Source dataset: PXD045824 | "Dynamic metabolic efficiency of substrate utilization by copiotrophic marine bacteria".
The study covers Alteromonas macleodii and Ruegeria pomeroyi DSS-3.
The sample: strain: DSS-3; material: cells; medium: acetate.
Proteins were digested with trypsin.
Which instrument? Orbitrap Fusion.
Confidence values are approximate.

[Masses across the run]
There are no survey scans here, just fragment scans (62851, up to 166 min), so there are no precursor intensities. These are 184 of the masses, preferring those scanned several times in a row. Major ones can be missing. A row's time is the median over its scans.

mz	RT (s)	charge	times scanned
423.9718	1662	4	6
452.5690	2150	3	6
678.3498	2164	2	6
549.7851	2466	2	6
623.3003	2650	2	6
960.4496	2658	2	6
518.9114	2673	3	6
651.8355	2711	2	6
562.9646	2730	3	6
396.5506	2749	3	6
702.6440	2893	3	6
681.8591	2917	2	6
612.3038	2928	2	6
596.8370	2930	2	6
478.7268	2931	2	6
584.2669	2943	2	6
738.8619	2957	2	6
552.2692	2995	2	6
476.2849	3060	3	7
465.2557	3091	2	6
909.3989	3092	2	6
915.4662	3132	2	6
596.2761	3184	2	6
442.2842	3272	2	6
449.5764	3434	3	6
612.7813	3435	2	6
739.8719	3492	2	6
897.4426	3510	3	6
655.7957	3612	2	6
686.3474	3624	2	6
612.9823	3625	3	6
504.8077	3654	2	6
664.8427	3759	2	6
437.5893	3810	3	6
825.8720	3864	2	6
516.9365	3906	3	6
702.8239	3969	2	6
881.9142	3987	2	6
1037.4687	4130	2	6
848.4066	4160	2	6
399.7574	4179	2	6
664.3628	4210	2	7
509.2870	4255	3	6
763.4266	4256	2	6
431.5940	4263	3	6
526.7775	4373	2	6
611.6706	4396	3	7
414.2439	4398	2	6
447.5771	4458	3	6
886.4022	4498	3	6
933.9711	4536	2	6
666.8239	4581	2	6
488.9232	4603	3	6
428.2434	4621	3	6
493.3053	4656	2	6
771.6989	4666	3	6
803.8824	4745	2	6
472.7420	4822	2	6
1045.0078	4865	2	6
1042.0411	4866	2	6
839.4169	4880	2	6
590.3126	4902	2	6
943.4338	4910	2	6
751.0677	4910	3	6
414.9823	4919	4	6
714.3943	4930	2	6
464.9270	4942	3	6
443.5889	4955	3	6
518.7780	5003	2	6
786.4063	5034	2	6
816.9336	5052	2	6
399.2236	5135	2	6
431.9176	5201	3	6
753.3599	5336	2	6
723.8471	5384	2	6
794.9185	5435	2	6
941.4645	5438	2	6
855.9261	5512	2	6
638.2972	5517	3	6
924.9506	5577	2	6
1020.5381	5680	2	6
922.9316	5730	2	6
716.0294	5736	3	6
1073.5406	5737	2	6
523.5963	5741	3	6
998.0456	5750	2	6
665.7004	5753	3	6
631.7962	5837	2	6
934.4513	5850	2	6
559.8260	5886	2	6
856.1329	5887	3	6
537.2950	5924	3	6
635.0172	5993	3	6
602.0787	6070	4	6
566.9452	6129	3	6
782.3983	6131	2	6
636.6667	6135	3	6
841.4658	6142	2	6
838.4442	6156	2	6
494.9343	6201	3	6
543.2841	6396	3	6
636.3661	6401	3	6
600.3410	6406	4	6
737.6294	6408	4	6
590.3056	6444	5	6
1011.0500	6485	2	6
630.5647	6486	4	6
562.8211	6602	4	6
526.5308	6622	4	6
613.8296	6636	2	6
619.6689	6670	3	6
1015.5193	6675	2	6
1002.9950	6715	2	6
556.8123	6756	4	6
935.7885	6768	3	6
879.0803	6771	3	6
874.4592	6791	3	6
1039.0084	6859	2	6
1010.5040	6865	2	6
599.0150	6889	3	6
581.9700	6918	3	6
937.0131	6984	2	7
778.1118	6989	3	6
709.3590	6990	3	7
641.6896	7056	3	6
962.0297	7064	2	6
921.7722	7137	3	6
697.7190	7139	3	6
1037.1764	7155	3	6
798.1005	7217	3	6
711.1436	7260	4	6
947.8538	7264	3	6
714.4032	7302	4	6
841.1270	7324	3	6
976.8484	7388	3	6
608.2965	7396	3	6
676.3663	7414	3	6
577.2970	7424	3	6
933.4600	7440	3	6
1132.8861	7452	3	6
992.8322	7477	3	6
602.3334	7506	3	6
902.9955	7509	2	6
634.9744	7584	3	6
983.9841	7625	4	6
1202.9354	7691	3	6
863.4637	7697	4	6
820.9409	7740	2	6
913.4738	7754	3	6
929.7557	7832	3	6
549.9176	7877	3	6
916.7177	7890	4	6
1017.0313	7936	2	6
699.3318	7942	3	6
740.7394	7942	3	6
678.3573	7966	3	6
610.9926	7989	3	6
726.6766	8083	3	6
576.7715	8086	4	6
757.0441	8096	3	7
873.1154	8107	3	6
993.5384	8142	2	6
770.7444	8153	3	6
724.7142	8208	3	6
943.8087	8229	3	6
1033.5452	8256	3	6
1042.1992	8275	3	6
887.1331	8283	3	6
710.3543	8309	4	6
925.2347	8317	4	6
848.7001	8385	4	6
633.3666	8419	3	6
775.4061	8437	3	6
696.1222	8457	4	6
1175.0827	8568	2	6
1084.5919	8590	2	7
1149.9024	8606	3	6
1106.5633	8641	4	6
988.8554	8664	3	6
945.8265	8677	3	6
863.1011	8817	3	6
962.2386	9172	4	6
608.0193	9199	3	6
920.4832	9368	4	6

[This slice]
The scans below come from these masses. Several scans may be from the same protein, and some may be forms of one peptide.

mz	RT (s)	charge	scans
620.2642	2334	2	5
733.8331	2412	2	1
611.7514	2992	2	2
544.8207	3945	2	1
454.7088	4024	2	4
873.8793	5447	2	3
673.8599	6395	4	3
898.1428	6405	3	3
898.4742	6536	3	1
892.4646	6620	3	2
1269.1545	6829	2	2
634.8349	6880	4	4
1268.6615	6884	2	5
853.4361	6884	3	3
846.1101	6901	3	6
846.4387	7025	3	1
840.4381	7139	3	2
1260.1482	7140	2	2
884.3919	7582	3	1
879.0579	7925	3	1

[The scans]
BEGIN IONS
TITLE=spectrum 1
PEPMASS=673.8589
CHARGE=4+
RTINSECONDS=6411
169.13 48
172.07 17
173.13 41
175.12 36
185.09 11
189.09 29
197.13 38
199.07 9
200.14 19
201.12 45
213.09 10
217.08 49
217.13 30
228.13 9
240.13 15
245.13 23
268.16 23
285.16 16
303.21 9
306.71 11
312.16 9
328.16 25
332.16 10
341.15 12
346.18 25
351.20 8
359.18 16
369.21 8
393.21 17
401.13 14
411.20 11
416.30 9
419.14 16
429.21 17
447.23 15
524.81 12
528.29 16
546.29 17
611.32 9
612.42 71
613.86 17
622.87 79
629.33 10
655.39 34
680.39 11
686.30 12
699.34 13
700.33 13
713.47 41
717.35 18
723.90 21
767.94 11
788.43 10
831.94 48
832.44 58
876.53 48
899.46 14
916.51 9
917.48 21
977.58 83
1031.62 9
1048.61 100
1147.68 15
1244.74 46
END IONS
Fragment assignments: 169.13 = int PV-CO | 172.07 = int NG | 173.13 = a2 | 175.12 = y1 | 185.09 = int SP | 189.09 = int SE-CO | 197.13 = int PV | 199.07 = int SE-H2O | 200.14 = y3-NH3(2+) | 201.12 = b2 | 213.09 = int DP | 217.08 = int SE | 217.13 = int PF-CO | 245.13 = int PF | 268.16 = int PVA | 285.16 = int NGI | 303.21 = y2 | 306.71 = y5(2+) | 312.16 = int DPV | 328.16 = int PFT-H2O | 332.16 = int SPF | 346.18 = int PFT | 369.21 = int PVAT | 416.30 = y3 | 419.14 = int SESD | 447.23 = int PFTT | 524.81 = y9(2+) | 528.29 = b5-H2O | 546.29 = b5 | 612.42 = y5 | 613.86 = y11-H2O(2+) | 622.87 = y11(2+) | 629.33 = b6-H2O | 680.39 = y12(2+) | 713.47 = y6 | 723.90 = y13(2+) | 831.94 = y15(2+) | 832.44 = y15(2+) isotope | 876.53 = y7 | 899.46 = b9-H2O | 917.48 = b9 | 977.58 = y8 | 1048.61 = y9 | 1147.68 = y10 | 1244.74 = y11
Ranked matches:
1) LSPFTTVNGISESDPVATYTPVIKR (firm, 99%)
From: NADH-dependent flavin oxidoreductase, Oye family (SPO2615, Q5LQ81)

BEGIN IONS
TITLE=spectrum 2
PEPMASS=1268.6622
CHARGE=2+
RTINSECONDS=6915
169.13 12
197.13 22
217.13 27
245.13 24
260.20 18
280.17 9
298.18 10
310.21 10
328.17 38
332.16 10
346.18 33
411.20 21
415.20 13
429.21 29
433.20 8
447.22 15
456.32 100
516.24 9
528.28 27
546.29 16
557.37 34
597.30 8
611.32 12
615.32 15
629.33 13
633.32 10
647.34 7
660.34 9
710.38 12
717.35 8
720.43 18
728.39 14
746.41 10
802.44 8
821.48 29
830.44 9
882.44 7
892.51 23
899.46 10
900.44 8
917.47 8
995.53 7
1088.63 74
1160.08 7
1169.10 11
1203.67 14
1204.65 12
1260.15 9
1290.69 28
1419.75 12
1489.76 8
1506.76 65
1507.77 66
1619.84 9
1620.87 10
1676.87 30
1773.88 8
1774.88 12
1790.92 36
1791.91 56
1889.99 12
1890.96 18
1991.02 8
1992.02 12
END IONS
Compared with scan 1, this peptide measures about 156.10 Da lighter. Shared peaks include scan 1's b5 and b9. Moved by the same mass: scan 1's y3 to 260.20 (y2 here), y5 to 456.32 (y4 here), y6 to 557.37 (y5 here), y7 to 720.43 (y6 here), y8 to 821.48 (y7 here).
Fragment assignments: 169.13 = int PV-CO | 197.13 = int PV | 217.13 = int PF-CO | 245.13 = int PF | 260.20 = y2 | 280.17 = b3-H2O | 298.18 = b3 | 310.21 = int PVI | 328.17 = int PFT-H2O | 332.16 = int SPF | 346.18 = int PFT | 433.20 = int SPFT | 447.22 = int PFTT | 456.32 = y4 | 528.28 = b5-H2O | 546.29 = b5 | 557.37 = y5 | 629.33 = b6-H2O | 633.32 = int PVATYT | 647.34 = b6 | 660.34 = int PFTTVN | 720.43 = y6 | 728.39 = b7-H2O | 746.41 = b7 | 821.48 = y7 | 892.51 = y8 | 899.46 = b9-H2O | 900.44 = b9-NH3 | 917.47 = b9 | 1088.63 = y10 | 1160.08 = y22-NH3(2+) | 1203.67 = y11 | 1260.15 = precursor-NH3(2+) | 1290.69 = y12 | 1419.75 = y13 | 1506.76 = y14 | 1507.77 = y14 isotope | 1619.84 = y15 | 1676.87 = y16 | 1773.88 = y17-NH3 | 1774.88 = y17-NH3 isotope | 1790.92 = y17 | 1791.91 = y17 isotope | 1889.99 = y18 | 1991.02 = y19 | 1992.02 = y19 isotope
Ranked matches:
1) LSPFTTVNGISESDPVATYTPVIK (firm, 99%)
From: NADH-dependent flavin oxidoreductase, Oye family (SPO2615, Q5LQ81)

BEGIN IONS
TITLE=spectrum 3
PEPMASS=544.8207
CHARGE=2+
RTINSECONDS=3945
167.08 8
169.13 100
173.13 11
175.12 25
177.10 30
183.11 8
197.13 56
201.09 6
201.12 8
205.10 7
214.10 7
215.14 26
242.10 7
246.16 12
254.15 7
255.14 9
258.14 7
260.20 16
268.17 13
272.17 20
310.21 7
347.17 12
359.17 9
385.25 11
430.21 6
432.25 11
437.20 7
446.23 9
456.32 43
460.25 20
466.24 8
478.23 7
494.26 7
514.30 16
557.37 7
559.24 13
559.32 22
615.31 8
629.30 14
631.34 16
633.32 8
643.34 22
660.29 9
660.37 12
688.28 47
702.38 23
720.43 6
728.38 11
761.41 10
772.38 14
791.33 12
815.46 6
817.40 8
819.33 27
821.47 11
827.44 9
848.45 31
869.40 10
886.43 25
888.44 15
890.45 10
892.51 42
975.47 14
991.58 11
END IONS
Compared with scan 2, the neutral mass is about 1447.68 Da lighter. Recurring here: that scan's y2, y4, y5, y6, y7 and y8.
Fragment assignments: 169.13 = a2 | 197.13 = b2 | 260.20 = y2 | 268.17 = b3 | 310.21 = int PVI | 437.20 = int ATYT | 456.32 = y4 | 557.37 = y5 | 615.31 = b6-H2O | 633.32 = b6 | 720.43 = y6 | 821.47 = y7 | 892.51 = y8 | 991.58 = y9
Ranked matches:
1) PVATYTPVIK (firm, 99%)
From: NADH-dependent flavin oxidoreductase, Oye family (SPO2615, Q5LQ81)

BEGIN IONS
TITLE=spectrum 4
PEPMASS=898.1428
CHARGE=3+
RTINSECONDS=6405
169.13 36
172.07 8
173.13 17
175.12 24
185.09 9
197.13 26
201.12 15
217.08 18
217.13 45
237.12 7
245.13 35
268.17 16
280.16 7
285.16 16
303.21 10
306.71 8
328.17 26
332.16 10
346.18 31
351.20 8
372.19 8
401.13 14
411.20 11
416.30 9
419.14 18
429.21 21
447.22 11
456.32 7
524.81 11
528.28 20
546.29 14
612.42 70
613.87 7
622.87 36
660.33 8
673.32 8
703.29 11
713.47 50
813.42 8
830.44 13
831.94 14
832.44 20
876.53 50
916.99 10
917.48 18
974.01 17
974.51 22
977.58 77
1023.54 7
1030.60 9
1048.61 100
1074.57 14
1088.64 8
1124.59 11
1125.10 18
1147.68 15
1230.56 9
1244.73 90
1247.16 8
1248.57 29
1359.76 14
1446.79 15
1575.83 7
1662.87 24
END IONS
Same neutral mass as scan 1, at another charge and at about the same time. Recurring here: that scan's y7, y8, y9, y9(2+), y10, y11, y11(2+) and y15(2+).
Fragment assignments: 169.13 = int PV-CO | 172.07 = int NG | 173.13 = a2 | 175.12 = y1 | 185.09 = int SP | 197.13 = int PV | 201.12 = b2 | 217.08 = int SE | 217.13 = int PF-CO | 245.13 = int PF | 268.17 = int PVA | 280.16 = b3-H2O | 285.16 = int NGI | 303.21 = y2 | 306.71 = y5(2+) | 328.17 = int PFT-H2O | 332.16 = int SPF | 346.18 = int PFT | 372.19 = int TVNG | 416.30 = y3 | 419.14 = int SESD | 447.22 = int PFTT | 524.81 = y9(2+) | 528.28 = b5-H2O | 546.29 = b5 | 612.42 = y5 | 613.87 = y11-H2O(2+) | 622.87 = y11(2+) | 660.33 = int PFTTVN | 713.47 = y6 | 831.94 = y15(2+) | 832.44 = y15(2+) isotope | 876.53 = y7 | 916.99 = y17(2+) | 917.48 = y17(2+) isotope | 974.01 = y18(2+) | 974.51 = y18(2+) isotope | 977.58 = y8 | 1023.54 = y19(2+) | 1030.60 = y9-H2O | 1048.61 = y9 | 1124.59 = y21(2+) | 1125.10 = y21(2+) isotope | 1147.68 = y10 | 1244.73 = y11 | 1359.76 = y12 | 1446.79 = y13 | 1575.83 = y14 | 1662.87 = y15
Ranked matches:
1) LSPFTTVNGISESDPVATYTPVIKR (firm, 99%)
From: NADH-dependent flavin oxidoreductase, Oye family (SPO2615, Q5LQ81)

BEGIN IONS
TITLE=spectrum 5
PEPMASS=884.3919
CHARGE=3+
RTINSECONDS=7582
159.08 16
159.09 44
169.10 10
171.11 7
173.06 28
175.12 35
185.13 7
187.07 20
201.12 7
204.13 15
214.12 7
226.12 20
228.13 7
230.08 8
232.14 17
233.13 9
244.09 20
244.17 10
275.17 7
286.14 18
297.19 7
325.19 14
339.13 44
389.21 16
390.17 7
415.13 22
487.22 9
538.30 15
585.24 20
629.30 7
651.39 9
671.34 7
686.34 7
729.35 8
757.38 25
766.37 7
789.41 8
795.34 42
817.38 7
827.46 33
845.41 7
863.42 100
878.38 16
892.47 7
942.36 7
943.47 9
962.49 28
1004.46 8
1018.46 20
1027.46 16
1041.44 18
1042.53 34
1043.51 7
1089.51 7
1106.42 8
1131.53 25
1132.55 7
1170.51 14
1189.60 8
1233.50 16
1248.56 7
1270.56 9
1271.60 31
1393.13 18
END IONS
Fragment assignments: 159.09 = imm W | 173.06 = b2 | 175.12 = y1 | 244.09 = b3 | 729.35 = b13-H2O(2+) | 795.34 = y7 | 878.38 = precursor-H2O(3+) | 942.36 = y8 | 1018.46 = b9 | 1041.44 = y9-CH4SO | 1131.53 = b10 | 1233.50 = y11
Ranked matches:
1) DGAFDDLRQLWTGAYM(ox)GNNGYDR (good, 90%)
From: NADH-dependent flavin oxidoreductase, Oye family (SPO2615, Q5LQ81)

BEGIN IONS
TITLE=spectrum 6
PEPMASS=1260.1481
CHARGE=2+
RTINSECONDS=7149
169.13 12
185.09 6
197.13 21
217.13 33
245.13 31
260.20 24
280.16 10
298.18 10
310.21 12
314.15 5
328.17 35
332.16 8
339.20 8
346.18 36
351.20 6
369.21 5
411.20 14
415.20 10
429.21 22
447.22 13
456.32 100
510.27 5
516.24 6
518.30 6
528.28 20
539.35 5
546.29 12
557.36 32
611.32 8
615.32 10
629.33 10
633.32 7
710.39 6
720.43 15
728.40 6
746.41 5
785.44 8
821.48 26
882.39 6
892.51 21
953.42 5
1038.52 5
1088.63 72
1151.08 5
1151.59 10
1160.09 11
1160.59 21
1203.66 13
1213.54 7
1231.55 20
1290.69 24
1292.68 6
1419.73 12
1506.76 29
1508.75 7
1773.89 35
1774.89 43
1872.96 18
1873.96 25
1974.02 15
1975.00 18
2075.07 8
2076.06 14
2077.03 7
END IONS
Compared with scan 2, the neutral mass is about 17.03 Da lighter. Recurring here: that scan's y6, y7, y8, y10, y11, y12, y13 and y14. Shifted by that mass: scan 2's y17 to 1773.89, y18 to 1872.96, y19 to 1974.02.
Fragment assignments: 169.13 = int PV-CO | 185.09 = int SP | 197.13 = int PV | 217.13 = int PF-CO | 245.13 = int PF | 260.20 = y2 | 280.16 = b3-H2O | 298.18 = b3 | 310.21 = int PVI | 314.15 = int SPF-H2O | 328.17 = int PFT-H2O | 332.16 = int SPF | 346.18 = int PFT | 369.21 = int PVAT | 447.22 = int PFTT | 456.32 = y4 | 518.30 = a5 | 528.28 = b5-H2O | 539.35 = y5-H2O | 546.29 = b5 | 557.36 = y5 | 629.33 = b6-H2O | 633.32 = int PVATYT | 720.43 = y6 | 728.40 = b7-H2O | 746.41 = b7 | 821.48 = y7 | 892.51 = y8 | 1088.63 = y10 | 1151.08 = y22-H2O(2+) | 1160.09 = y22(2+) | 1160.59 = y22(2+) isotope | 1203.66 = y11 | 1290.69 = y12 | 1419.73 = y13 | 1506.76 = y14 | 1773.89 = y17 | 1774.89 = y17 isotope | 1872.96 = y18 | 1873.96 = y18 isotope | 1974.02 = y19 | 2075.07 = y20 | 2076.06 = y20 isotope
Ranked matches:
1) LSPFTTVN(-nh3)GISESDPVATYTPVIK (fair, 70%)
From: NADH-dependent flavin oxidoreductase, Oye family (SPO2615, Q5LQ81), if the peptide is right

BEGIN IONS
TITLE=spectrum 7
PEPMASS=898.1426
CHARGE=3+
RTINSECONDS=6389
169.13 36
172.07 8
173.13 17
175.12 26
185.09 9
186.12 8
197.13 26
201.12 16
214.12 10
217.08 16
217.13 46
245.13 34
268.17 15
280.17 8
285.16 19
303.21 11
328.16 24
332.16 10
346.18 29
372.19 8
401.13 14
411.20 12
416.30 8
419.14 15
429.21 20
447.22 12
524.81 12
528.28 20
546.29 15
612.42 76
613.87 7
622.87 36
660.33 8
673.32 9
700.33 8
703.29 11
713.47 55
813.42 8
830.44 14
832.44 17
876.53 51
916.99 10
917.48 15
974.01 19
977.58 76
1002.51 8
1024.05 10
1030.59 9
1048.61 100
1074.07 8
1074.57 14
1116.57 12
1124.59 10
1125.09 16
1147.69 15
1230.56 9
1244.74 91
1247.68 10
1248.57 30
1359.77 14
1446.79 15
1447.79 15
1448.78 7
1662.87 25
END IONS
Same neutral mass as scan 1, in a different charge state and at about the same time. Shared peaks include scan 1's y6, y7, y8, y9, y9(2+), y10, y11 and y11(2+).
Fragment assignments: 169.13 = int PV-CO | 172.07 = int NG | 173.13 = a2 | 175.12 = y1 | 185.09 = int SP | 186.12 = int VN-CO | 197.13 = int PV | 201.12 = b2 | 214.12 = int VN | 217.08 = int SE | 217.13 = int PF-CO | 245.13 = int PF | 268.17 = int PVA | 280.17 = b3-H2O | 285.16 = int NGI | 303.21 = y2 | 328.16 = int PFT-H2O | 332.16 = int SPF | 346.18 = int PFT | 372.19 = int TVNG | 416.30 = y3 | 419.14 = int SESD | 447.22 = int PFTT | 524.81 = y9(2+) | 528.28 = b5-H2O | 546.29 = b5 | 612.42 = y5 | 613.87 = y11-H2O(2+) | 622.87 = y11(2+) | 660.33 = int PFTTVN | 713.47 = y6 | 876.53 = y7 | 916.99 = y17(2+) | 974.01 = y18(2+) | 977.58 = y8 | 1048.61 = y9 | 1074.07 = y20(2+) | 1074.57 = y20(2+) isotope | 1124.59 = y21(2+) | 1125.09 = y21(2+) isotope | 1147.69 = y10 | 1244.74 = y11 | 1359.77 = y12 | 1446.79 = y13 | 1447.79 = y13 isotope | 1662.87 = y15
Ranked matches:
1) LSPFTTVNGISESDPVATYTPVIKR (firm, 99%)
From: NADH-dependent flavin oxidoreductase, Oye family (SPO2615, Q5LQ81)

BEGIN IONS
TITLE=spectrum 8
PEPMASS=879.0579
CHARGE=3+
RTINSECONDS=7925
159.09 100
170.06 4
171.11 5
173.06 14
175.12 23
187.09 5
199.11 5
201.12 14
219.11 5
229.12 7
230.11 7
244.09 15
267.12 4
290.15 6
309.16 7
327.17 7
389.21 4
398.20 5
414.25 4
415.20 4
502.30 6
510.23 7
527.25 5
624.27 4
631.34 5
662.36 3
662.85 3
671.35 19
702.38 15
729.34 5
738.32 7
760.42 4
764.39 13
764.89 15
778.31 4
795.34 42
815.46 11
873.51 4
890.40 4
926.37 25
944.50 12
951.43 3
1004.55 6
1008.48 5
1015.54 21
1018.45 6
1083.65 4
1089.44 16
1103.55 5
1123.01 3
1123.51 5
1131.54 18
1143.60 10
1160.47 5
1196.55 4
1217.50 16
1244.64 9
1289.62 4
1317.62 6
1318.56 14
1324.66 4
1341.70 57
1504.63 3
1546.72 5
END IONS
Compared with scan 5, the neutral mass is about 16.00 Da lighter. The peaks in common include that scan's b2, b3, b9, b10, y1 and y7. Moved by the same mass: that scan's y8 to 926.37, y11 to 1217.50.
Fragment assignments: 159.09 = imm W | 173.06 = b2 | 175.12 = y1 | 201.12 = int DL-CO | 219.11 = int AF | 229.12 = int DL | 230.11 = int TGA | 244.09 = b3 | 290.15 = y2 | 510.23 = y4 | 624.27 = y5 | 729.34 = b13-H2O(2+) | 738.32 = y6 | 778.31 = y7-NH3 | 795.34 = y7 | 890.40 = b8 | 926.37 = y8 | 951.43 = y16(2+) | 1018.45 = b9 | 1089.44 = y9 | 1103.55 = a10 | 1123.01 = y19(2+) | 1123.51 = y19(2+) isotope | 1131.54 = b10 | 1160.47 = y10 | 1196.55 = y20(2+) | 1217.50 = y11 | 1289.62 = a11 | 1317.62 = b11 | 1504.63 = y13 | 1546.72 = b14
Ranked matches:
1) DGAFDDLRQLWTGAYMGNNGYDR (firm, 99%)
From: NADH-dependent flavin oxidoreductase, Oye family (SPO2615, Q5LQ81)

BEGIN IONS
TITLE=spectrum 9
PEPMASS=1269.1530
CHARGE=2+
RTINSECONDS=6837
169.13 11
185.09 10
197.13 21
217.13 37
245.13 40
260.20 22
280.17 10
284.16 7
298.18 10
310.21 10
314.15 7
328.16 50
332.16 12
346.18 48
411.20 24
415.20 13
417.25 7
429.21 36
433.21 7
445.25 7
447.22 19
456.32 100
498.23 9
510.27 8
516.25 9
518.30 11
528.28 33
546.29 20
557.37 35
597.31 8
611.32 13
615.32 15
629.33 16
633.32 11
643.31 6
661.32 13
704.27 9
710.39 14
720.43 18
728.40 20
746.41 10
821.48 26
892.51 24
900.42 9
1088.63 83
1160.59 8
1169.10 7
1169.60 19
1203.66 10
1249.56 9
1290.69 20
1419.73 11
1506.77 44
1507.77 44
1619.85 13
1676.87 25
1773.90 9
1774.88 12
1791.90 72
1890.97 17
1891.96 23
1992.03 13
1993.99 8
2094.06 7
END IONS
Compared with scan 2, the neutral mass is about 0.98 Da heavier. Recurring here: scan 2's y8, y10, y11, y12, y13, y14, y15 and y16. Shifted by that mass: scan 2's y17 to 1791.90, y18 to 1890.97, y19 to 1992.03.
Fragment assignments: 169.13 = int PV-CO | 185.09 = int SP | 197.13 = int PV | 217.13 = int PF-CO | 245.13 = int PF | 260.20 = y2 | 280.17 = b3-H2O | 298.18 = b3 | 310.21 = int PVI | 314.15 = int SPF-H2O | 328.16 = int PFT-H2O | 332.16 = int SPF | 346.18 = int PFT | 417.25 = a4 | 433.21 = int SPFT | 445.25 = b4 | 447.22 = int PFTT | 456.32 = y4 | 518.30 = a5 | 528.28 = b5-H2O | 546.29 = b5 | 557.37 = y5 | 629.33 = b6-H2O | 633.32 = int PVATYT | 661.32 = int PFTTVN(deam) | 720.43 = y6 | 728.40 = b7-H2O | 746.41 = b7 | 821.48 = y7 | 892.51 = y8 | 1088.63 = y10 | 1160.59 = y22-NH3(2+) | 1169.10 = y22(2+) | 1169.60 = y22(2+) isotope | 1203.66 = y11 | 1290.69 = y12 | 1419.73 = y13 | 1506.77 = y14 | 1507.77 = y14 isotope | 1619.85 = y15 | 1676.87 = y16 | 1773.90 = y17-H2O | 1774.88 = y17-NH3 | 1791.90 = y17 | 1890.97 = y18 | 1891.96 = y18 isotope | 1992.03 = y19
Ranked matches:
1) LSPFTTVN(deam)GISESDPVATYTPVIK (firm, 99%)
From: NADH-dependent flavin oxidoreductase, Oye family (SPO2615, Q5LQ81)

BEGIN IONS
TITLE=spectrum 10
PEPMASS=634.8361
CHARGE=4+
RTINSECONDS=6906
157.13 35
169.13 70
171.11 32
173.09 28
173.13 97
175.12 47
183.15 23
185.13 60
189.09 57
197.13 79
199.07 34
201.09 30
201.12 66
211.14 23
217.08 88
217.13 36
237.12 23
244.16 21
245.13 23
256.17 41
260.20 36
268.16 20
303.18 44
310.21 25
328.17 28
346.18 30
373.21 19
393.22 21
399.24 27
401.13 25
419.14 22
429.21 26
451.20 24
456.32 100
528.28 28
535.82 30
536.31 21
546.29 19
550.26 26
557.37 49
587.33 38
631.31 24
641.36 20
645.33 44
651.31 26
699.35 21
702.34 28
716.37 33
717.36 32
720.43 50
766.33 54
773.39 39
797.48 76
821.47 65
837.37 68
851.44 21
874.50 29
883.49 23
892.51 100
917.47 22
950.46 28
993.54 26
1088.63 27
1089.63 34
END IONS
Same neutral mass as scan 2, at another charge and at about the same time. Shared peaks include scan 2's b9, y2, y4, y5, y6, y7, y8 and y10.
Fragment assignments: 173.13 = a2 | 201.12 = b2 | 260.20 = y2 | 268.16 = int PVA | 310.21 = int PVI | 328.17 = int PFT-H2O | 346.18 = int PFT | 419.14 = int SESD | 456.32 = y4 | 528.28 = b5-H2O | 535.82 = y10-H2O(2+) | 546.29 = b5 | 557.37 = y5 | 720.43 = y6 | 821.47 = y7 | 874.50 = y8-H2O | 892.51 = y8 | 917.47 = b9 | 1088.63 = y10 | 1089.63 = y10 isotope
Ranked matches:
1) LSPFTTVNGISESDPVATYTPVIK (good, 90%)
From: NADH-dependent flavin oxidoreductase, Oye family (SPO2615, Q5LQ81)

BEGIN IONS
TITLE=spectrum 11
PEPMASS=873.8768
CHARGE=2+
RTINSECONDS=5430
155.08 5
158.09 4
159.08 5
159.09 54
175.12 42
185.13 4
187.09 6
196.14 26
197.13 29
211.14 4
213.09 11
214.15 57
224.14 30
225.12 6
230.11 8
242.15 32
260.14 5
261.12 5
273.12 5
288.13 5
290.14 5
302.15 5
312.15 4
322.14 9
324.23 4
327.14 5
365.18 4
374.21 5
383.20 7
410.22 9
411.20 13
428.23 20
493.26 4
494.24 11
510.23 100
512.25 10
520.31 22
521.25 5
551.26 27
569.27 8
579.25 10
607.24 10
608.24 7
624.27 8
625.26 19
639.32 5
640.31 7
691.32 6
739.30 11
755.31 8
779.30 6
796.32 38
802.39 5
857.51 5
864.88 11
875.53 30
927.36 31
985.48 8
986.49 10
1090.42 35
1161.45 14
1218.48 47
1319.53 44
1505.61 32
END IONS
Relative to scan 8, the neutral mass is about 888.41 Da lighter. Shared peaks include that scan's y1, y2 and y4.
Fragment assignments: 158.09 = y1-NH3 | 159.08 = int TG | 159.09 = imm W | 175.12 = y1 | 214.15 = a2 | 224.14 = b2-H2O | 225.12 = b2-NH3 | 230.11 = int TGA | 242.15 = b2 | 260.14 = int WT-CO | 273.12 = y2-NH3 | 288.13 = int WT | 290.14 = y2 | 410.22 = b3-H2O | 411.20 = b3-NH3 | 428.23 = b3 | 510.23 = y4 | 512.25 = b4-NH3 | 569.27 = b5-NH3 | 607.24 = y5-H2O | 625.26 = y5 | 639.32 = b6-H2O | 640.31 = b6-NH3 | 739.30 = y6 | 779.30 = y7-NH3 | 796.32 = y7 | 802.39 = b7-H2O | 927.36 = y8 | 1090.42 = y9 | 1161.45 = y10 | 1218.48 = y11 | 1319.53 = y12 | 1505.61 = y13
Ranked matches:
1) QLWTGAYMGNN(deam)GYDR (firm, 98%)
From: NADH-dependent flavin oxidoreductase, Oye family (SPO2615, Q5LQ81)

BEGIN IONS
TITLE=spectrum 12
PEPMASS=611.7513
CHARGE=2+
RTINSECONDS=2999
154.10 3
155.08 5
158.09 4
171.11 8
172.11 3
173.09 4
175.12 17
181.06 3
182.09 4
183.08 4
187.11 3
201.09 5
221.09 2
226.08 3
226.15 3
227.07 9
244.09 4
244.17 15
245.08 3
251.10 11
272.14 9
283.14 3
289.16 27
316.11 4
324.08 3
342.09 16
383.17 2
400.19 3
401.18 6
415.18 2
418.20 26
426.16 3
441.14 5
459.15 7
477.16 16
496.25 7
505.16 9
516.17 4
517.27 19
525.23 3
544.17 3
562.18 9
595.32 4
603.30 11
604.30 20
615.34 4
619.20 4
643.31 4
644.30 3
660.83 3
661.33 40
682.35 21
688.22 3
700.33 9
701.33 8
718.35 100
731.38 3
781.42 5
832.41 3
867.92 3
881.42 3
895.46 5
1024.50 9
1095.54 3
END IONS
Fragment assignments: 158.09 = y1-NH3 | 175.12 = y1 | 187.11 = int SV | 221.09 = int YG | 226.08 = int EN-H2O | 227.07 = b2 | 244.09 = int EN | 272.14 = y2-NH3 | 289.16 = y2 | 324.08 = b3-H2O | 342.09 = b3 | 400.19 = y3-H2O | 401.18 = y3-NH3 | 418.20 = y3 | 477.16 = a4 | 505.16 = b4 | 517.27 = y4 | 544.17 = b5-H2O | 562.18 = b5 | 604.30 = y5 | 619.20 = b6 | 643.31 = y6-H2O | 644.30 = y6-NH3 | 661.33 = y6 | 688.22 = b7-H2O | 700.33 = y7-H2O | 701.33 = y7-NH3 | 718.35 = y7 | 881.42 = y8
Ranked matches:
1) (pyro)-QDDYGGSVENR (firm, 99%)
From: NADH-dependent flavin oxidoreductase, Oye family (SPO2615, Q5LQ81)
Probable co-eluting peptide: QAENVSVYSAR/2 at m/z 612.30, with 496.25 = y4 | 595.32 = y5 | 682.35 = y6 | 781.42 = y7 | 895.46 = y8 | 1024.50 = y9 | 1095.54 = y10

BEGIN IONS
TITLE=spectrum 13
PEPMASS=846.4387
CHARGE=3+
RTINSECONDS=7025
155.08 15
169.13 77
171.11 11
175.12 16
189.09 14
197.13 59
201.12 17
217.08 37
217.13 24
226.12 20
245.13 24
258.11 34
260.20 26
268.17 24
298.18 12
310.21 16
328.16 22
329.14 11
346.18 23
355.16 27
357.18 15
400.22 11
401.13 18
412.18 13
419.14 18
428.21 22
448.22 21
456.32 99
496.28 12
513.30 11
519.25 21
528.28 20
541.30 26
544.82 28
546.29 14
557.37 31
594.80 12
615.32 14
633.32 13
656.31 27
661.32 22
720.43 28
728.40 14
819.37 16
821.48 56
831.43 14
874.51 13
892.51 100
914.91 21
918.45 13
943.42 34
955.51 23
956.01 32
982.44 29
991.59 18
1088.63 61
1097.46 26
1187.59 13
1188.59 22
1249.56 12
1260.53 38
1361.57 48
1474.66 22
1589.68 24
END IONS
The same neutral mass as scan 9, in a different charge state, but 3 min later. Shared peaks include scan 9's b5, y2, y4, y5, y6, y7, y8 and y10.
Fragment assignments: 201.12 = b2 | 260.20 = y2 | 268.17 = int PVA | 298.18 = b3 | 310.21 = int PVI | 328.16 = int PFT-H2O | 346.18 = int PFT | 419.14 = int SESD | 456.32 = y4 | 528.28 = b5-H2O | 544.82 = y10(2+) | 546.29 = b5 | 557.37 = y5 | 633.32 = int PVATYT | 661.32 = int PFTTVN(deam) | 720.43 = y6 | 728.40 = b7-H2O | 821.48 = y7 | 874.51 = y8-H2O | 892.51 = y8 | 918.45 = b9 | 991.59 = y9 | 1088.63 = y10
Ranked matches:
1) LSPFTTVN(deam)GISESDPVATYTPVIK (good, 95%)
From: NADH-dependent flavin oxidoreductase, Oye family (SPO2615, Q5LQ81)

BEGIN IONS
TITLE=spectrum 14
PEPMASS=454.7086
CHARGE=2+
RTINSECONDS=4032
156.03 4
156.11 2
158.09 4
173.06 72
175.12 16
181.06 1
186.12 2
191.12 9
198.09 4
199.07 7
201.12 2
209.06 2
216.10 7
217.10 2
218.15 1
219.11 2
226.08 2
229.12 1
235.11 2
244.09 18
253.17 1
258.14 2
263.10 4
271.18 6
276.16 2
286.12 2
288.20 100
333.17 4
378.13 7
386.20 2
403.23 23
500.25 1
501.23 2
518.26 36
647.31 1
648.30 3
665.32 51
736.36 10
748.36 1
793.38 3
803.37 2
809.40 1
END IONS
Compared with scan 8, the neutral mass is about 1726.75 Da lighter. Shared peaks include scan 8's b2, b3 and y1. Shifted by that mass, divided by the ion's charge: that scan's y20(2+) to 333.17 (y5(2+) here).
Fragment assignments: 158.09 = y1-NH3 | 173.06 = b2 | 175.12 = y1 | 191.12 = int AF-CO | 201.12 = int DL-CO | 216.10 = a3 | 219.11 = int AF | 226.08 = b3-H2O | 229.12 = int DL | 235.11 = int FD-CO | 244.09 = b3 | 263.10 = int FD | 271.18 = y2-NH3 | 288.20 = y2 | 333.17 = y5(2+) | 378.13 = int FDD | 386.20 = y3-NH3 | 403.23 = y3 | 500.25 = y4-H2O | 501.23 = y4-NH3 | 518.26 = y4 | 647.31 = y5-H2O | 648.30 = y5-NH3 | 665.32 = y5 | 736.36 = y6 | 793.38 = y7
Ranked matches:
1) DGAFDDLR (firm, 99%)
From: NADH-dependent flavin oxidoreductase, Oye family (SPO2615, Q5LQ81)

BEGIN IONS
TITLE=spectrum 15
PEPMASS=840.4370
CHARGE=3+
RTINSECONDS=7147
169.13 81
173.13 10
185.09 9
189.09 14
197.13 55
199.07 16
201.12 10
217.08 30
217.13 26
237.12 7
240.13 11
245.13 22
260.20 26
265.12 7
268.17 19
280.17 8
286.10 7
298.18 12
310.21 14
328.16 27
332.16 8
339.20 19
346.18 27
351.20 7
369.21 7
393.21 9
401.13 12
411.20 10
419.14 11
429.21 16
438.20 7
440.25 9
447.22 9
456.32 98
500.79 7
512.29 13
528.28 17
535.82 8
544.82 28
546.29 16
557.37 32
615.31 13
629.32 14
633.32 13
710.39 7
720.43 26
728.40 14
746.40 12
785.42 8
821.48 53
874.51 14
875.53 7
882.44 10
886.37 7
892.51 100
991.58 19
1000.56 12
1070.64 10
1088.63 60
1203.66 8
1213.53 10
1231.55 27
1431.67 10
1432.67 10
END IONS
Compared with scan 2, the neutral mass is about 17.02 Da lighter. Recurring here: that scan's y2, y4, y5, y6, y7, y8, y10 and y11.
Fragment assignments: 169.13 = int PV-CO | 173.13 = a2 | 185.09 = int SP | 189.09 = int SE-CO | 197.13 = int PV | 199.07 = int SE-H2O | 201.12 = b2 | 217.08 = int SE | 217.13 = int PF-CO | 237.12 = int TY-CO | 245.13 = int PF | 260.20 = y2 | 265.12 = int TY | 268.17 = int PVA | 280.17 = b3-H2O | 298.18 = b3 | 310.21 = int PVI | 328.16 = int PFT-H2O | 332.16 = int SPF | 346.18 = int PFT | 369.21 = int PVAT | 419.14 = int SESD | 447.22 = int PFTT | 456.32 = y4 | 528.28 = b5-H2O | 535.82 = y10-H2O(2+) | 544.82 = y10(2+) | 546.29 = b5 | 557.37 = y5 | 629.32 = b6-H2O | 633.32 = int PVATYT | 720.43 = y6 | 728.40 = b7-H2O | 746.40 = b7 | 821.48 = y7 | 874.51 = y8-H2O | 882.44 = b9-H2O | 892.51 = y8 | 991.58 = y9 | 1088.63 = y10 | 1203.66 = y11 | 1431.67 = b14 | 1432.67 = b14 isotope
Ranked matches:
1) LSPFTTVN(-nh3)GISESDPVATYTPVIK (fair, 70%)
From: NADH-dependent flavin oxidoreductase, Oye family (SPO2615, Q5LQ81), if the peptide is right

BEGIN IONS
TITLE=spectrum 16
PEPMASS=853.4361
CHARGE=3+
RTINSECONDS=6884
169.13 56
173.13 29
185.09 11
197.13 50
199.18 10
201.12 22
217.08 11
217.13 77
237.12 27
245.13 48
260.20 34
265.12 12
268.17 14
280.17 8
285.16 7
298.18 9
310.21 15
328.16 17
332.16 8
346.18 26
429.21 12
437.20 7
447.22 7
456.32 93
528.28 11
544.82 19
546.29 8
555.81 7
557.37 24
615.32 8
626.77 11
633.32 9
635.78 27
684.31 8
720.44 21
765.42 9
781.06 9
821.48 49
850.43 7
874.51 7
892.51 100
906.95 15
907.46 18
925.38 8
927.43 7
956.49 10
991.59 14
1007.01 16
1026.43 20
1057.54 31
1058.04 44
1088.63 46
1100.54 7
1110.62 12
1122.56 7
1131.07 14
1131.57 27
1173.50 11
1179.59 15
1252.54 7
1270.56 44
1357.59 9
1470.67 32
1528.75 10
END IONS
Against scan 10, the neutral mass is about 21.97 Da heavier. Shared peaks include that scan's b5, y2, y4, y5, y6, y7, y8 and y10.
Fragment assignments: 169.13 = int PV-CO | 173.13 = a2 | 185.09 = int SP | 197.13 = int PV | 201.12 = b2 | 217.13 = int PF-CO | 237.12 = int TY-CO | 245.13 = int PF | 260.20 = y2 | 265.12 = int TY | 268.17 = int PVA | 280.17 = b3-H2O | 285.16 = int NGI | 298.18 = b3 | 310.21 = int PVI | 328.16 = int PFT-H2O | 332.16 = int SPF | 346.18 = int PFT | 437.20 = int ATYT | 447.22 = int PFTT | 456.32 = y4 | 528.28 = b5-H2O | 544.82 = y10(2+) | 546.29 = b5 | 557.37 = y5 | 633.32 = int PVATYT | 720.44 = y6 | 821.48 = y7 | 874.51 = y8-H2O | 892.51 = y8 | 906.95 = y17(2+) | 907.46 = y17(2+) isotope | 956.49 = y18(2+) | 991.59 = y9 | 1007.01 = y19(2+) | 1057.54 = y20(2+) | 1058.04 = y20(2+) isotope | 1088.63 = y10 | 1122.56 = y21-NH3(2+) | 1131.07 = y21(2+) | 1131.57 = y21(2+) isotope | 1179.59 = y22(2+) | 1470.67 = b14 | 1528.75 = y14
Ranked matches:
1) LSPFTTVNGISESDPVATYTPVIK plus a sodium ion in place of a proton (+21.982 Da), site not determined (good, 90%)
From: NADH-dependent flavin oxidoreductase, Oye family (SPO2615, Q5LQ81)

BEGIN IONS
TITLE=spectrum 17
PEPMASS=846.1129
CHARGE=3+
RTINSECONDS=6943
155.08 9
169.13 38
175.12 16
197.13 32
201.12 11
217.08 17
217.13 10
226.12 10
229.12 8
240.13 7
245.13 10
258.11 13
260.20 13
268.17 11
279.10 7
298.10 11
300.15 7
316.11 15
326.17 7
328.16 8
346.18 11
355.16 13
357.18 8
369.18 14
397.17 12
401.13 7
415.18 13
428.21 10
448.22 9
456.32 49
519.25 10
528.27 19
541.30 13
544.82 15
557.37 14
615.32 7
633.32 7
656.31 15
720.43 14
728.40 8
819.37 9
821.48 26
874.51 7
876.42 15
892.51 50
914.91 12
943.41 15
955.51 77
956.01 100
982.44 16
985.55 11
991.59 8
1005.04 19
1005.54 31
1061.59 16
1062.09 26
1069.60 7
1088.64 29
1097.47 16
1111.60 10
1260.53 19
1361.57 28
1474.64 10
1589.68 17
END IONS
The same neutral mass as scan 10, at another charge. The peaks in common include that scan's b2, y2, y4, y5, y6, y7, y8 and y10.
Fragment assignments: 201.12 = b2 | 260.20 = y2 | 268.17 = int PVA | 346.18 = int PFT | 456.32 = y4 | 544.82 = y10(2+) | 557.37 = y5 | 633.32 = int PVATYT | 720.43 = y6 | 728.40 = b7-H2O | 821.48 = y7 | 874.51 = y8-H2O | 892.51 = y8 | 991.59 = y9 | 1088.64 = y10
Ranked matches:
1) LSPFTTVNGISESDPVATYTPVIK (good, 90%)
From: NADH-dependent flavin oxidoreductase, Oye family (SPO2615, Q5LQ81)
Probable co-eluting peptide: GAEVALIGPAADLTYDYYHAGTDR/3 at m/z 847.07, with 175.12 = y1 | 258.11 = b3 | 357.18 = b4 | 428.21 = b5 | 448.22 = y4 | 519.25 = y5 | 541.30 = b6 | 656.31 = y6 | 819.37 = y7 | 982.44 = y8 | 1097.47 = y9 | 1260.53 = y10 | 1361.57 = y11 | 1589.68 = y13

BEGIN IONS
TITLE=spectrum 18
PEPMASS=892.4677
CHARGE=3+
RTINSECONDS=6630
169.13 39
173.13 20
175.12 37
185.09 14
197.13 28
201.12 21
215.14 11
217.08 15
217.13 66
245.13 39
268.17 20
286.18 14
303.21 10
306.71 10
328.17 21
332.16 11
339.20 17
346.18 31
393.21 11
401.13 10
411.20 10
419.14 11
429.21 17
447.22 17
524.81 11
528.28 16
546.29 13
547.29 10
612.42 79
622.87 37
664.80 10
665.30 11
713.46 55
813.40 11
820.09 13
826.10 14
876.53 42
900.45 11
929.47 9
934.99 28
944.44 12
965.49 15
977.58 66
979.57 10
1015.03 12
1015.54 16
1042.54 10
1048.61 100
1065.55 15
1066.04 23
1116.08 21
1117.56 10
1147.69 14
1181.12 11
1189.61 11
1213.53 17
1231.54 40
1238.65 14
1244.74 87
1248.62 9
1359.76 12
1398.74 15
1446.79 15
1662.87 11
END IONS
Compared with scan 7, the neutral mass is about 17.02 Da lighter. Shared peaks include scan 7's y9, y9(2+), y10, y11, y11(2+), y12, y13 and y15. Shifted by that mass, divided by the ion's charge: that scan's y18(2+) to 965.49, y20(2+) to 1065.55, y21(2+) to 1116.08.
Fragment assignments: 169.13 = int PV-CO | 173.13 = a2 | 175.12 = y1 | 185.09 = int SP | 197.13 = int PV | 201.12 = b2 | 217.08 = int SE | 217.13 = int PF-CO | 245.13 = int PF | 268.17 = int PVA | 303.21 = y2 | 306.71 = y5(2+) | 328.17 = int PFT-H2O | 332.16 = int SPF | 346.18 = int PFT | 419.14 = int SESD | 447.22 = int PFTT | 524.81 = y9(2+) | 528.28 = b5-H2O | 546.29 = b5 | 612.42 = y5 | 622.87 = y11(2+) | 713.46 = y6 | 876.53 = y7 | 900.45 = b9 | 965.49 = y18(2+) | 977.58 = y8 | 1015.03 = y19(2+) | 1015.54 = y19(2+) isotope | 1048.61 = y9 | 1065.55 = y20(2+) | 1066.04 = y20(2+) isotope | 1116.08 = y21(2+) | 1147.69 = y10 | 1189.61 = y22(2+) | 1244.74 = y11 | 1359.76 = y12 | 1446.79 = y13 | 1662.87 = y15
Ranked matches:
1) LSPFTTVN(-nh3)GISESDPVATYTPVIKR (fair, 70%)
From: NADH-dependent flavin oxidoreductase, Oye family (SPO2615, Q5LQ81), if the peptide is right

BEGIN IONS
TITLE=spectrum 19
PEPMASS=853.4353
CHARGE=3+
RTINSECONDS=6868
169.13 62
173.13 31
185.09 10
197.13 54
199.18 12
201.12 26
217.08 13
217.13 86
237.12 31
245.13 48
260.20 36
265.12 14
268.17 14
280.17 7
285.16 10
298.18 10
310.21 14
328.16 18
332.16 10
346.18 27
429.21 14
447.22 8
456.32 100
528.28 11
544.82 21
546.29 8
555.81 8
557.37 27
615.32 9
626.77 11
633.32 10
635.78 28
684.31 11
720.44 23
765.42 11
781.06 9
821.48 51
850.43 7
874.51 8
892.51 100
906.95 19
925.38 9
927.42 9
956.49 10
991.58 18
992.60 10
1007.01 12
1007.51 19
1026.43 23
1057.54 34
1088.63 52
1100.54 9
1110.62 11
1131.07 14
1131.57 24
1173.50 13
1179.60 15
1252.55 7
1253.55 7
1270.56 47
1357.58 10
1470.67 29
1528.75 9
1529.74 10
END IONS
Same precursor as scan 16 and at about the same time. Shared peaks include that scan's y10(2+), y14, y17(2+), y18(2+), y19(2+), y20(2+), y21(2+) and y22(2+).
Fragment assignments: 169.13 = int PV-CO | 173.13 = a2 | 185.09 = int SP | 197.13 = int PV | 201.12 = b2 | 217.13 = int PF-CO | 237.12 = int TY-CO | 245.13 = int PF | 260.20 = y2 | 265.12 = int TY | 268.17 = int PVA | 280.17 = b3-H2O | 285.16 = int NGI | 298.18 = b3 | 310.21 = int PVI | 328.16 = int PFT-H2O | 332.16 = int SPF | 346.18 = int PFT | 447.22 = int PFTT | 456.32 = y4 | 528.28 = b5-H2O | 544.82 = y10(2+) | 546.29 = b5 | 557.37 = y5 | 633.32 = int PVATYT | 720.44 = y6 | 821.48 = y7 | 874.51 = y8-H2O | 892.51 = y8 | 906.95 = y17(2+) | 956.49 = y18(2+) | 991.58 = y9 | 1007.01 = y19(2+) | 1007.51 = y19(2+) isotope | 1057.54 = y20(2+) | 1088.63 = y10 | 1131.07 = y21(2+) | 1131.57 = y21(2+) isotope | 1179.60 = y22(2+) | 1470.67 = b14 | 1528.75 = y14 | 1529.74 = y14 isotope
Ranked matches:
1) LSPFTTVNGISESDPVATYTPVIK, carrying a sodium ion in place of a proton (+21.982 Da) at an undetermined site (good, 90%)
From: NADH-dependent flavin oxidoreductase, Oye family (SPO2615, Q5LQ81)

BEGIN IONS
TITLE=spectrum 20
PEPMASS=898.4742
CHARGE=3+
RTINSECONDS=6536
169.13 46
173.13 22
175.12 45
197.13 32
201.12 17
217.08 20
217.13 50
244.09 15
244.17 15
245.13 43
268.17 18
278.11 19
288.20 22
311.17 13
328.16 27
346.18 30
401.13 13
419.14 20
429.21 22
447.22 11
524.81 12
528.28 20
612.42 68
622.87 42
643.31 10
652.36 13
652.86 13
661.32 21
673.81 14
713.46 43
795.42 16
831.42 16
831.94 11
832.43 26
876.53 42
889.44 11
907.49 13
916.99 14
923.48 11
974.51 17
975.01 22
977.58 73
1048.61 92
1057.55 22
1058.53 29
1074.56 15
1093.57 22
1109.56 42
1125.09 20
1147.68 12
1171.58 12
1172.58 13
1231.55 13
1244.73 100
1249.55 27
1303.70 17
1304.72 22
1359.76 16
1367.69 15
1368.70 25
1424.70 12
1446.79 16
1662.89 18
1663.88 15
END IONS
Compared with scan 4, this peptide measures about 0.99 Da heavier. The peaks in common include that scan's y9(2+), y10, y11, y11(2+), y12, y13, y15(2+) and y17(2+). Shifted by that mass, divided by the ion's charge: that scan's y18(2+) to 974.51, y21(2+) to 1125.09.
Fragment assignments: 169.13 = int PV-CO | 173.13 = a2 | 175.12 = y1 | 197.13 = int PV | 201.12 = b2 | 217.08 = int SE | 217.13 = int PF-CO | 245.13 = int PF | 268.17 = int PVA | 328.16 = int PFT-H2O | 346.18 = int PFT | 419.14 = int SESD | 447.22 = int PFTT | 524.81 = y9(2+) | 528.28 = b5-H2O | 612.42 = y5 | 622.87 = y11(2+) | 661.32 = int PFTTVN(deam) | 713.46 = y6 | 831.94 = y15(2+) | 876.53 = y7 | 916.99 = y17(2+) | 974.51 = y18(2+) | 975.01 = y18(2+) isotope | 977.58 = y8 | 1048.61 = y9 | 1074.56 = y20(2+) | 1125.09 = y21(2+) | 1147.68 = y10 | 1244.73 = y11 | 1359.76 = y12 | 1446.79 = y13
Ranked matches:
1) LSPFTTVN(deam)GISESDPVATYTPVIKR (firm, 98%)
From: NADH-dependent flavin oxidoreductase, Oye family (SPO2615, Q5LQ81)

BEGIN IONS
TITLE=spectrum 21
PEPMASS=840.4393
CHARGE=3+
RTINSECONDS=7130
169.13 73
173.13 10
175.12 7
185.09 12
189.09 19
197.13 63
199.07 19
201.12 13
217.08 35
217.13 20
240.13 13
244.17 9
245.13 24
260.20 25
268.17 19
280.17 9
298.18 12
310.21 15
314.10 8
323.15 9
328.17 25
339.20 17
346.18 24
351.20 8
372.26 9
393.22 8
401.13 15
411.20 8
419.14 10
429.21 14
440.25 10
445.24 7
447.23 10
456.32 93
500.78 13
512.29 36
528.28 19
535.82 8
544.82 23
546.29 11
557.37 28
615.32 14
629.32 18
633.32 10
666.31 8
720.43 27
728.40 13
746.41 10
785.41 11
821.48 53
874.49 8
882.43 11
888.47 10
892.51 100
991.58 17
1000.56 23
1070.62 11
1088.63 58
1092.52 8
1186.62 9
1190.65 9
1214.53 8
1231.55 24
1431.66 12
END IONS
Against scan 2, this peptide measures about 17.01 Da lighter. Recurring here: that scan's b7, y2, y4, y5, y6, y7, y8 and y10.
Fragment assignments: 169.13 = int PV-CO | 173.13 = a2 | 185.09 = int SP | 189.09 = int SE-CO | 197.13 = int PV | 199.07 = int SE-H2O | 201.12 = b2 | 217.08 = int SE | 217.13 = int PF-CO | 245.13 = int PF | 260.20 = y2 | 268.17 = int PVA | 280.17 = b3-H2O | 298.18 = b3 | 310.21 = int PVI | 328.17 = int PFT-H2O | 346.18 = int PFT | 419.14 = int SESD | 445.24 = b4 | 447.23 = int PFTT | 456.32 = y4 | 528.28 = b5-H2O | 535.82 = y10-H2O(2+) | 544.82 = y10(2+) | 546.29 = b5 | 557.37 = y5 | 633.32 = int PVATYT | 720.43 = y6 | 728.40 = b7-H2O | 746.41 = b7 | 821.48 = y7 | 882.43 = b9-H2O | 892.51 = y8 | 991.58 = y9 | 1070.62 = y10-H2O | 1088.63 = y10 | 1431.66 = b14
Ranked matches:
1) LSPFTTVN(-nh3)GISESDPVATYTPVIK (fair, 70%)
From: NADH-dependent flavin oxidoreductase, Oye family (SPO2615, Q5LQ81), if the peptide is right

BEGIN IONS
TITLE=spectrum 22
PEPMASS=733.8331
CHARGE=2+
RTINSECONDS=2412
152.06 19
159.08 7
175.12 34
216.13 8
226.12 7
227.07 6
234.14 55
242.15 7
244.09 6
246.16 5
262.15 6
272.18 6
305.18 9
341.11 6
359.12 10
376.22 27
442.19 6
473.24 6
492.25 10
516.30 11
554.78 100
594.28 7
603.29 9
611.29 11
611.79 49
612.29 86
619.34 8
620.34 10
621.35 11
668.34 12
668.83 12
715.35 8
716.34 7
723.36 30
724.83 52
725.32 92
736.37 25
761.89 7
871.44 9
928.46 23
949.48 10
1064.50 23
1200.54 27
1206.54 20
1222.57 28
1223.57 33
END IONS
Fragment assignments: 175.12 = y1 | 227.07 = b2-NH3 | 244.09 = b2 | 246.16 = y2 | 341.11 = b3-H2O | 359.12 = b3 | 516.30 = y4 | 554.78 = y10(2+) | 603.29 = y11-H2O(2+) | 612.29 = y11(2+) | 724.83 = precursor-H2O(2+) | 725.32 = precursor-NH3(2+) | 871.44 = y8-NH3 | 928.46 = y9-NH3 | 1206.54 = y11-NH3 | 1223.57 = y11
Ranked matches:
1) QDDYGGSVENRAR (good, 90%)
From: NADH-dependent flavin oxidoreductase, Oye family (SPO2615, Q5LQ81)

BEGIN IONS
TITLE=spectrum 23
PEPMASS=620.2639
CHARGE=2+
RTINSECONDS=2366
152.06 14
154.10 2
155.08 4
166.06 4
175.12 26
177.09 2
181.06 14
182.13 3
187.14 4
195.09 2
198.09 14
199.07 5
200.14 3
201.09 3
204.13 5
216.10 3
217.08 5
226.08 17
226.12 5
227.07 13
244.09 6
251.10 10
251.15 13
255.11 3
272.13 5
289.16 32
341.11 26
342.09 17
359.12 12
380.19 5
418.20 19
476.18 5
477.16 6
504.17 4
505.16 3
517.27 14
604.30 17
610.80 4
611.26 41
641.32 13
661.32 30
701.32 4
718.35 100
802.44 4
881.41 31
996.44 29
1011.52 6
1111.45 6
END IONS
Compared with scan 12, the neutral mass is about 17.03 Da heavier. Recurring here: scan 12's y1, y2, y3, y4, y5, y6, y7 and y8. Moved by the same mass: scan 12's b2 to 244.09, b3 to 359.12.
Fragment assignments: 175.12 = y1 | 216.10 = a2 | 226.08 = b2-H2O | 227.07 = b2-NH3 | 244.09 = b2 | 272.13 = y2-NH3 | 289.16 = y2 | 341.11 = b3-H2O | 342.09 = b3-NH3 | 359.12 = b3 | 418.20 = y3 | 504.17 = b4-H2O | 517.27 = y4 | 604.30 = y5 | 611.26 = precursor-H2O(2+) | 661.32 = y6 | 701.32 = y7-NH3 | 718.35 = y7 | 881.41 = y8 | 996.44 = y9
Ranked matches:
1) QDDYGGSVENR (firm, 99%)
From: NADH-dependent flavin oxidoreductase, Oye family (SPO2615, Q5LQ81)

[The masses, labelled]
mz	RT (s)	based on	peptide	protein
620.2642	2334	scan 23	QDDYGGSVENR	NADH-dependent flavin oxidoreductase, Oye family (Q5LQ81)
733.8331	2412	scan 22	QDDYGGSVENRAR	NADH-dependent flavin oxidoreductase, Oye family (Q5LQ81)
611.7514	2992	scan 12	(pyro)-QDDYGGSVENR	NADH-dependent flavin oxidoreductase, Oye family (Q5LQ81)
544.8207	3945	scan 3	PVATYTPVIK	NADH-dependent flavin oxidoreductase, Oye family (Q5LQ81)
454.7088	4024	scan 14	DGAFDDLR	NADH-dependent flavin oxidoreductase, Oye family (Q5LQ81)
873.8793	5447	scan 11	QLWTGAYMGNN(deam)GYDR	NADH-dependent flavin oxidoreductase, Oye family (Q5LQ81)
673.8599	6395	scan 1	LSPFTTVNGISESDPVATYTPVIKR	NADH-dependent flavin oxidoreductase, Oye family (Q5LQ81)
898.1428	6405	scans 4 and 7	LSPFTTVNGISESDPVATYTPVIKR	NADH-dependent flavin oxidoreductase, Oye family (Q5LQ81)
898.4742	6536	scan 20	LSPFTTVN(deam)GISESDPVATYTPVIKR	NADH-dependent flavin oxidoreductase, Oye family (Q5LQ81)
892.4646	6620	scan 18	LSPFTTVN(-nh3)GISESDPVATYTPVIKR (uncertain)	NADH-dependent flavin oxidoreductase, Oye family (Q5LQ81), if the peptide is right
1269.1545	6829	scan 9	LSPFTTVN(deam)GISESDPVATYTPVIK	NADH-dependent flavin oxidoreductase, Oye family (Q5LQ81)
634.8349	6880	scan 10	LSPFTTVNGISESDPVATYTPVIK	NADH-dependent flavin oxidoreductase, Oye family (Q5LQ81)
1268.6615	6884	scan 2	LSPFTTVNGISESDPVATYTPVIK	NADH-dependent flavin oxidoreductase, Oye family (Q5LQ81)
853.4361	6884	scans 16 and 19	LSPFTTVNGISESDPVATYTPVIK and a sodium ion in place of a proton (+21.982 Da), position not fixed by the fragments	NADH-dependent flavin oxidoreductase, Oye family (Q5LQ81)
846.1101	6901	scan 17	LSPFTTVNGISESDPVATYTPVIK	NADH-dependent flavin oxidoreductase, Oye family (Q5LQ81)
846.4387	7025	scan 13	LSPFTTVN(deam)GISESDPVATYTPVIK	NADH-dependent flavin oxidoreductase, Oye family (Q5LQ81)
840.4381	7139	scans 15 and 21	LSPFTTVN(-nh3)GISESDPVATYTPVIK (uncertain)	NADH-dependent flavin oxidoreductase, Oye family (Q5LQ81), if the peptide is right
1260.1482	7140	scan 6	LSPFTTVN(-nh3)GISESDPVATYTPVIK (uncertain)	NADH-dependent flavin oxidoreductase, Oye family (Q5LQ81), if the peptide is right
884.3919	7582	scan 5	DGAFDDLRQLWTGAYM(ox)GNNGYDR	NADH-dependent flavin oxidoreductase, Oye family (Q5LQ81)
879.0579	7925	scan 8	DGAFDDLRQLWTGAYMGNNGYDR	NADH-dependent flavin oxidoreductase, Oye family (Q5LQ81)

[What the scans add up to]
- Scans 1, 2, 3, 4, 5, 7, 8, 9, 10, 11, 12, 13, 14, 16, 17, 19, 20, 22 and 23: 8 peptides of NADH-dependent flavin oxidoreductase, Oye family (SPO2615, Q5LQ81). These scans cover residues 195-207, 229-253 and 274-296 of its 358 residues. Scans 6, 15, 18 and 21 may belong here too.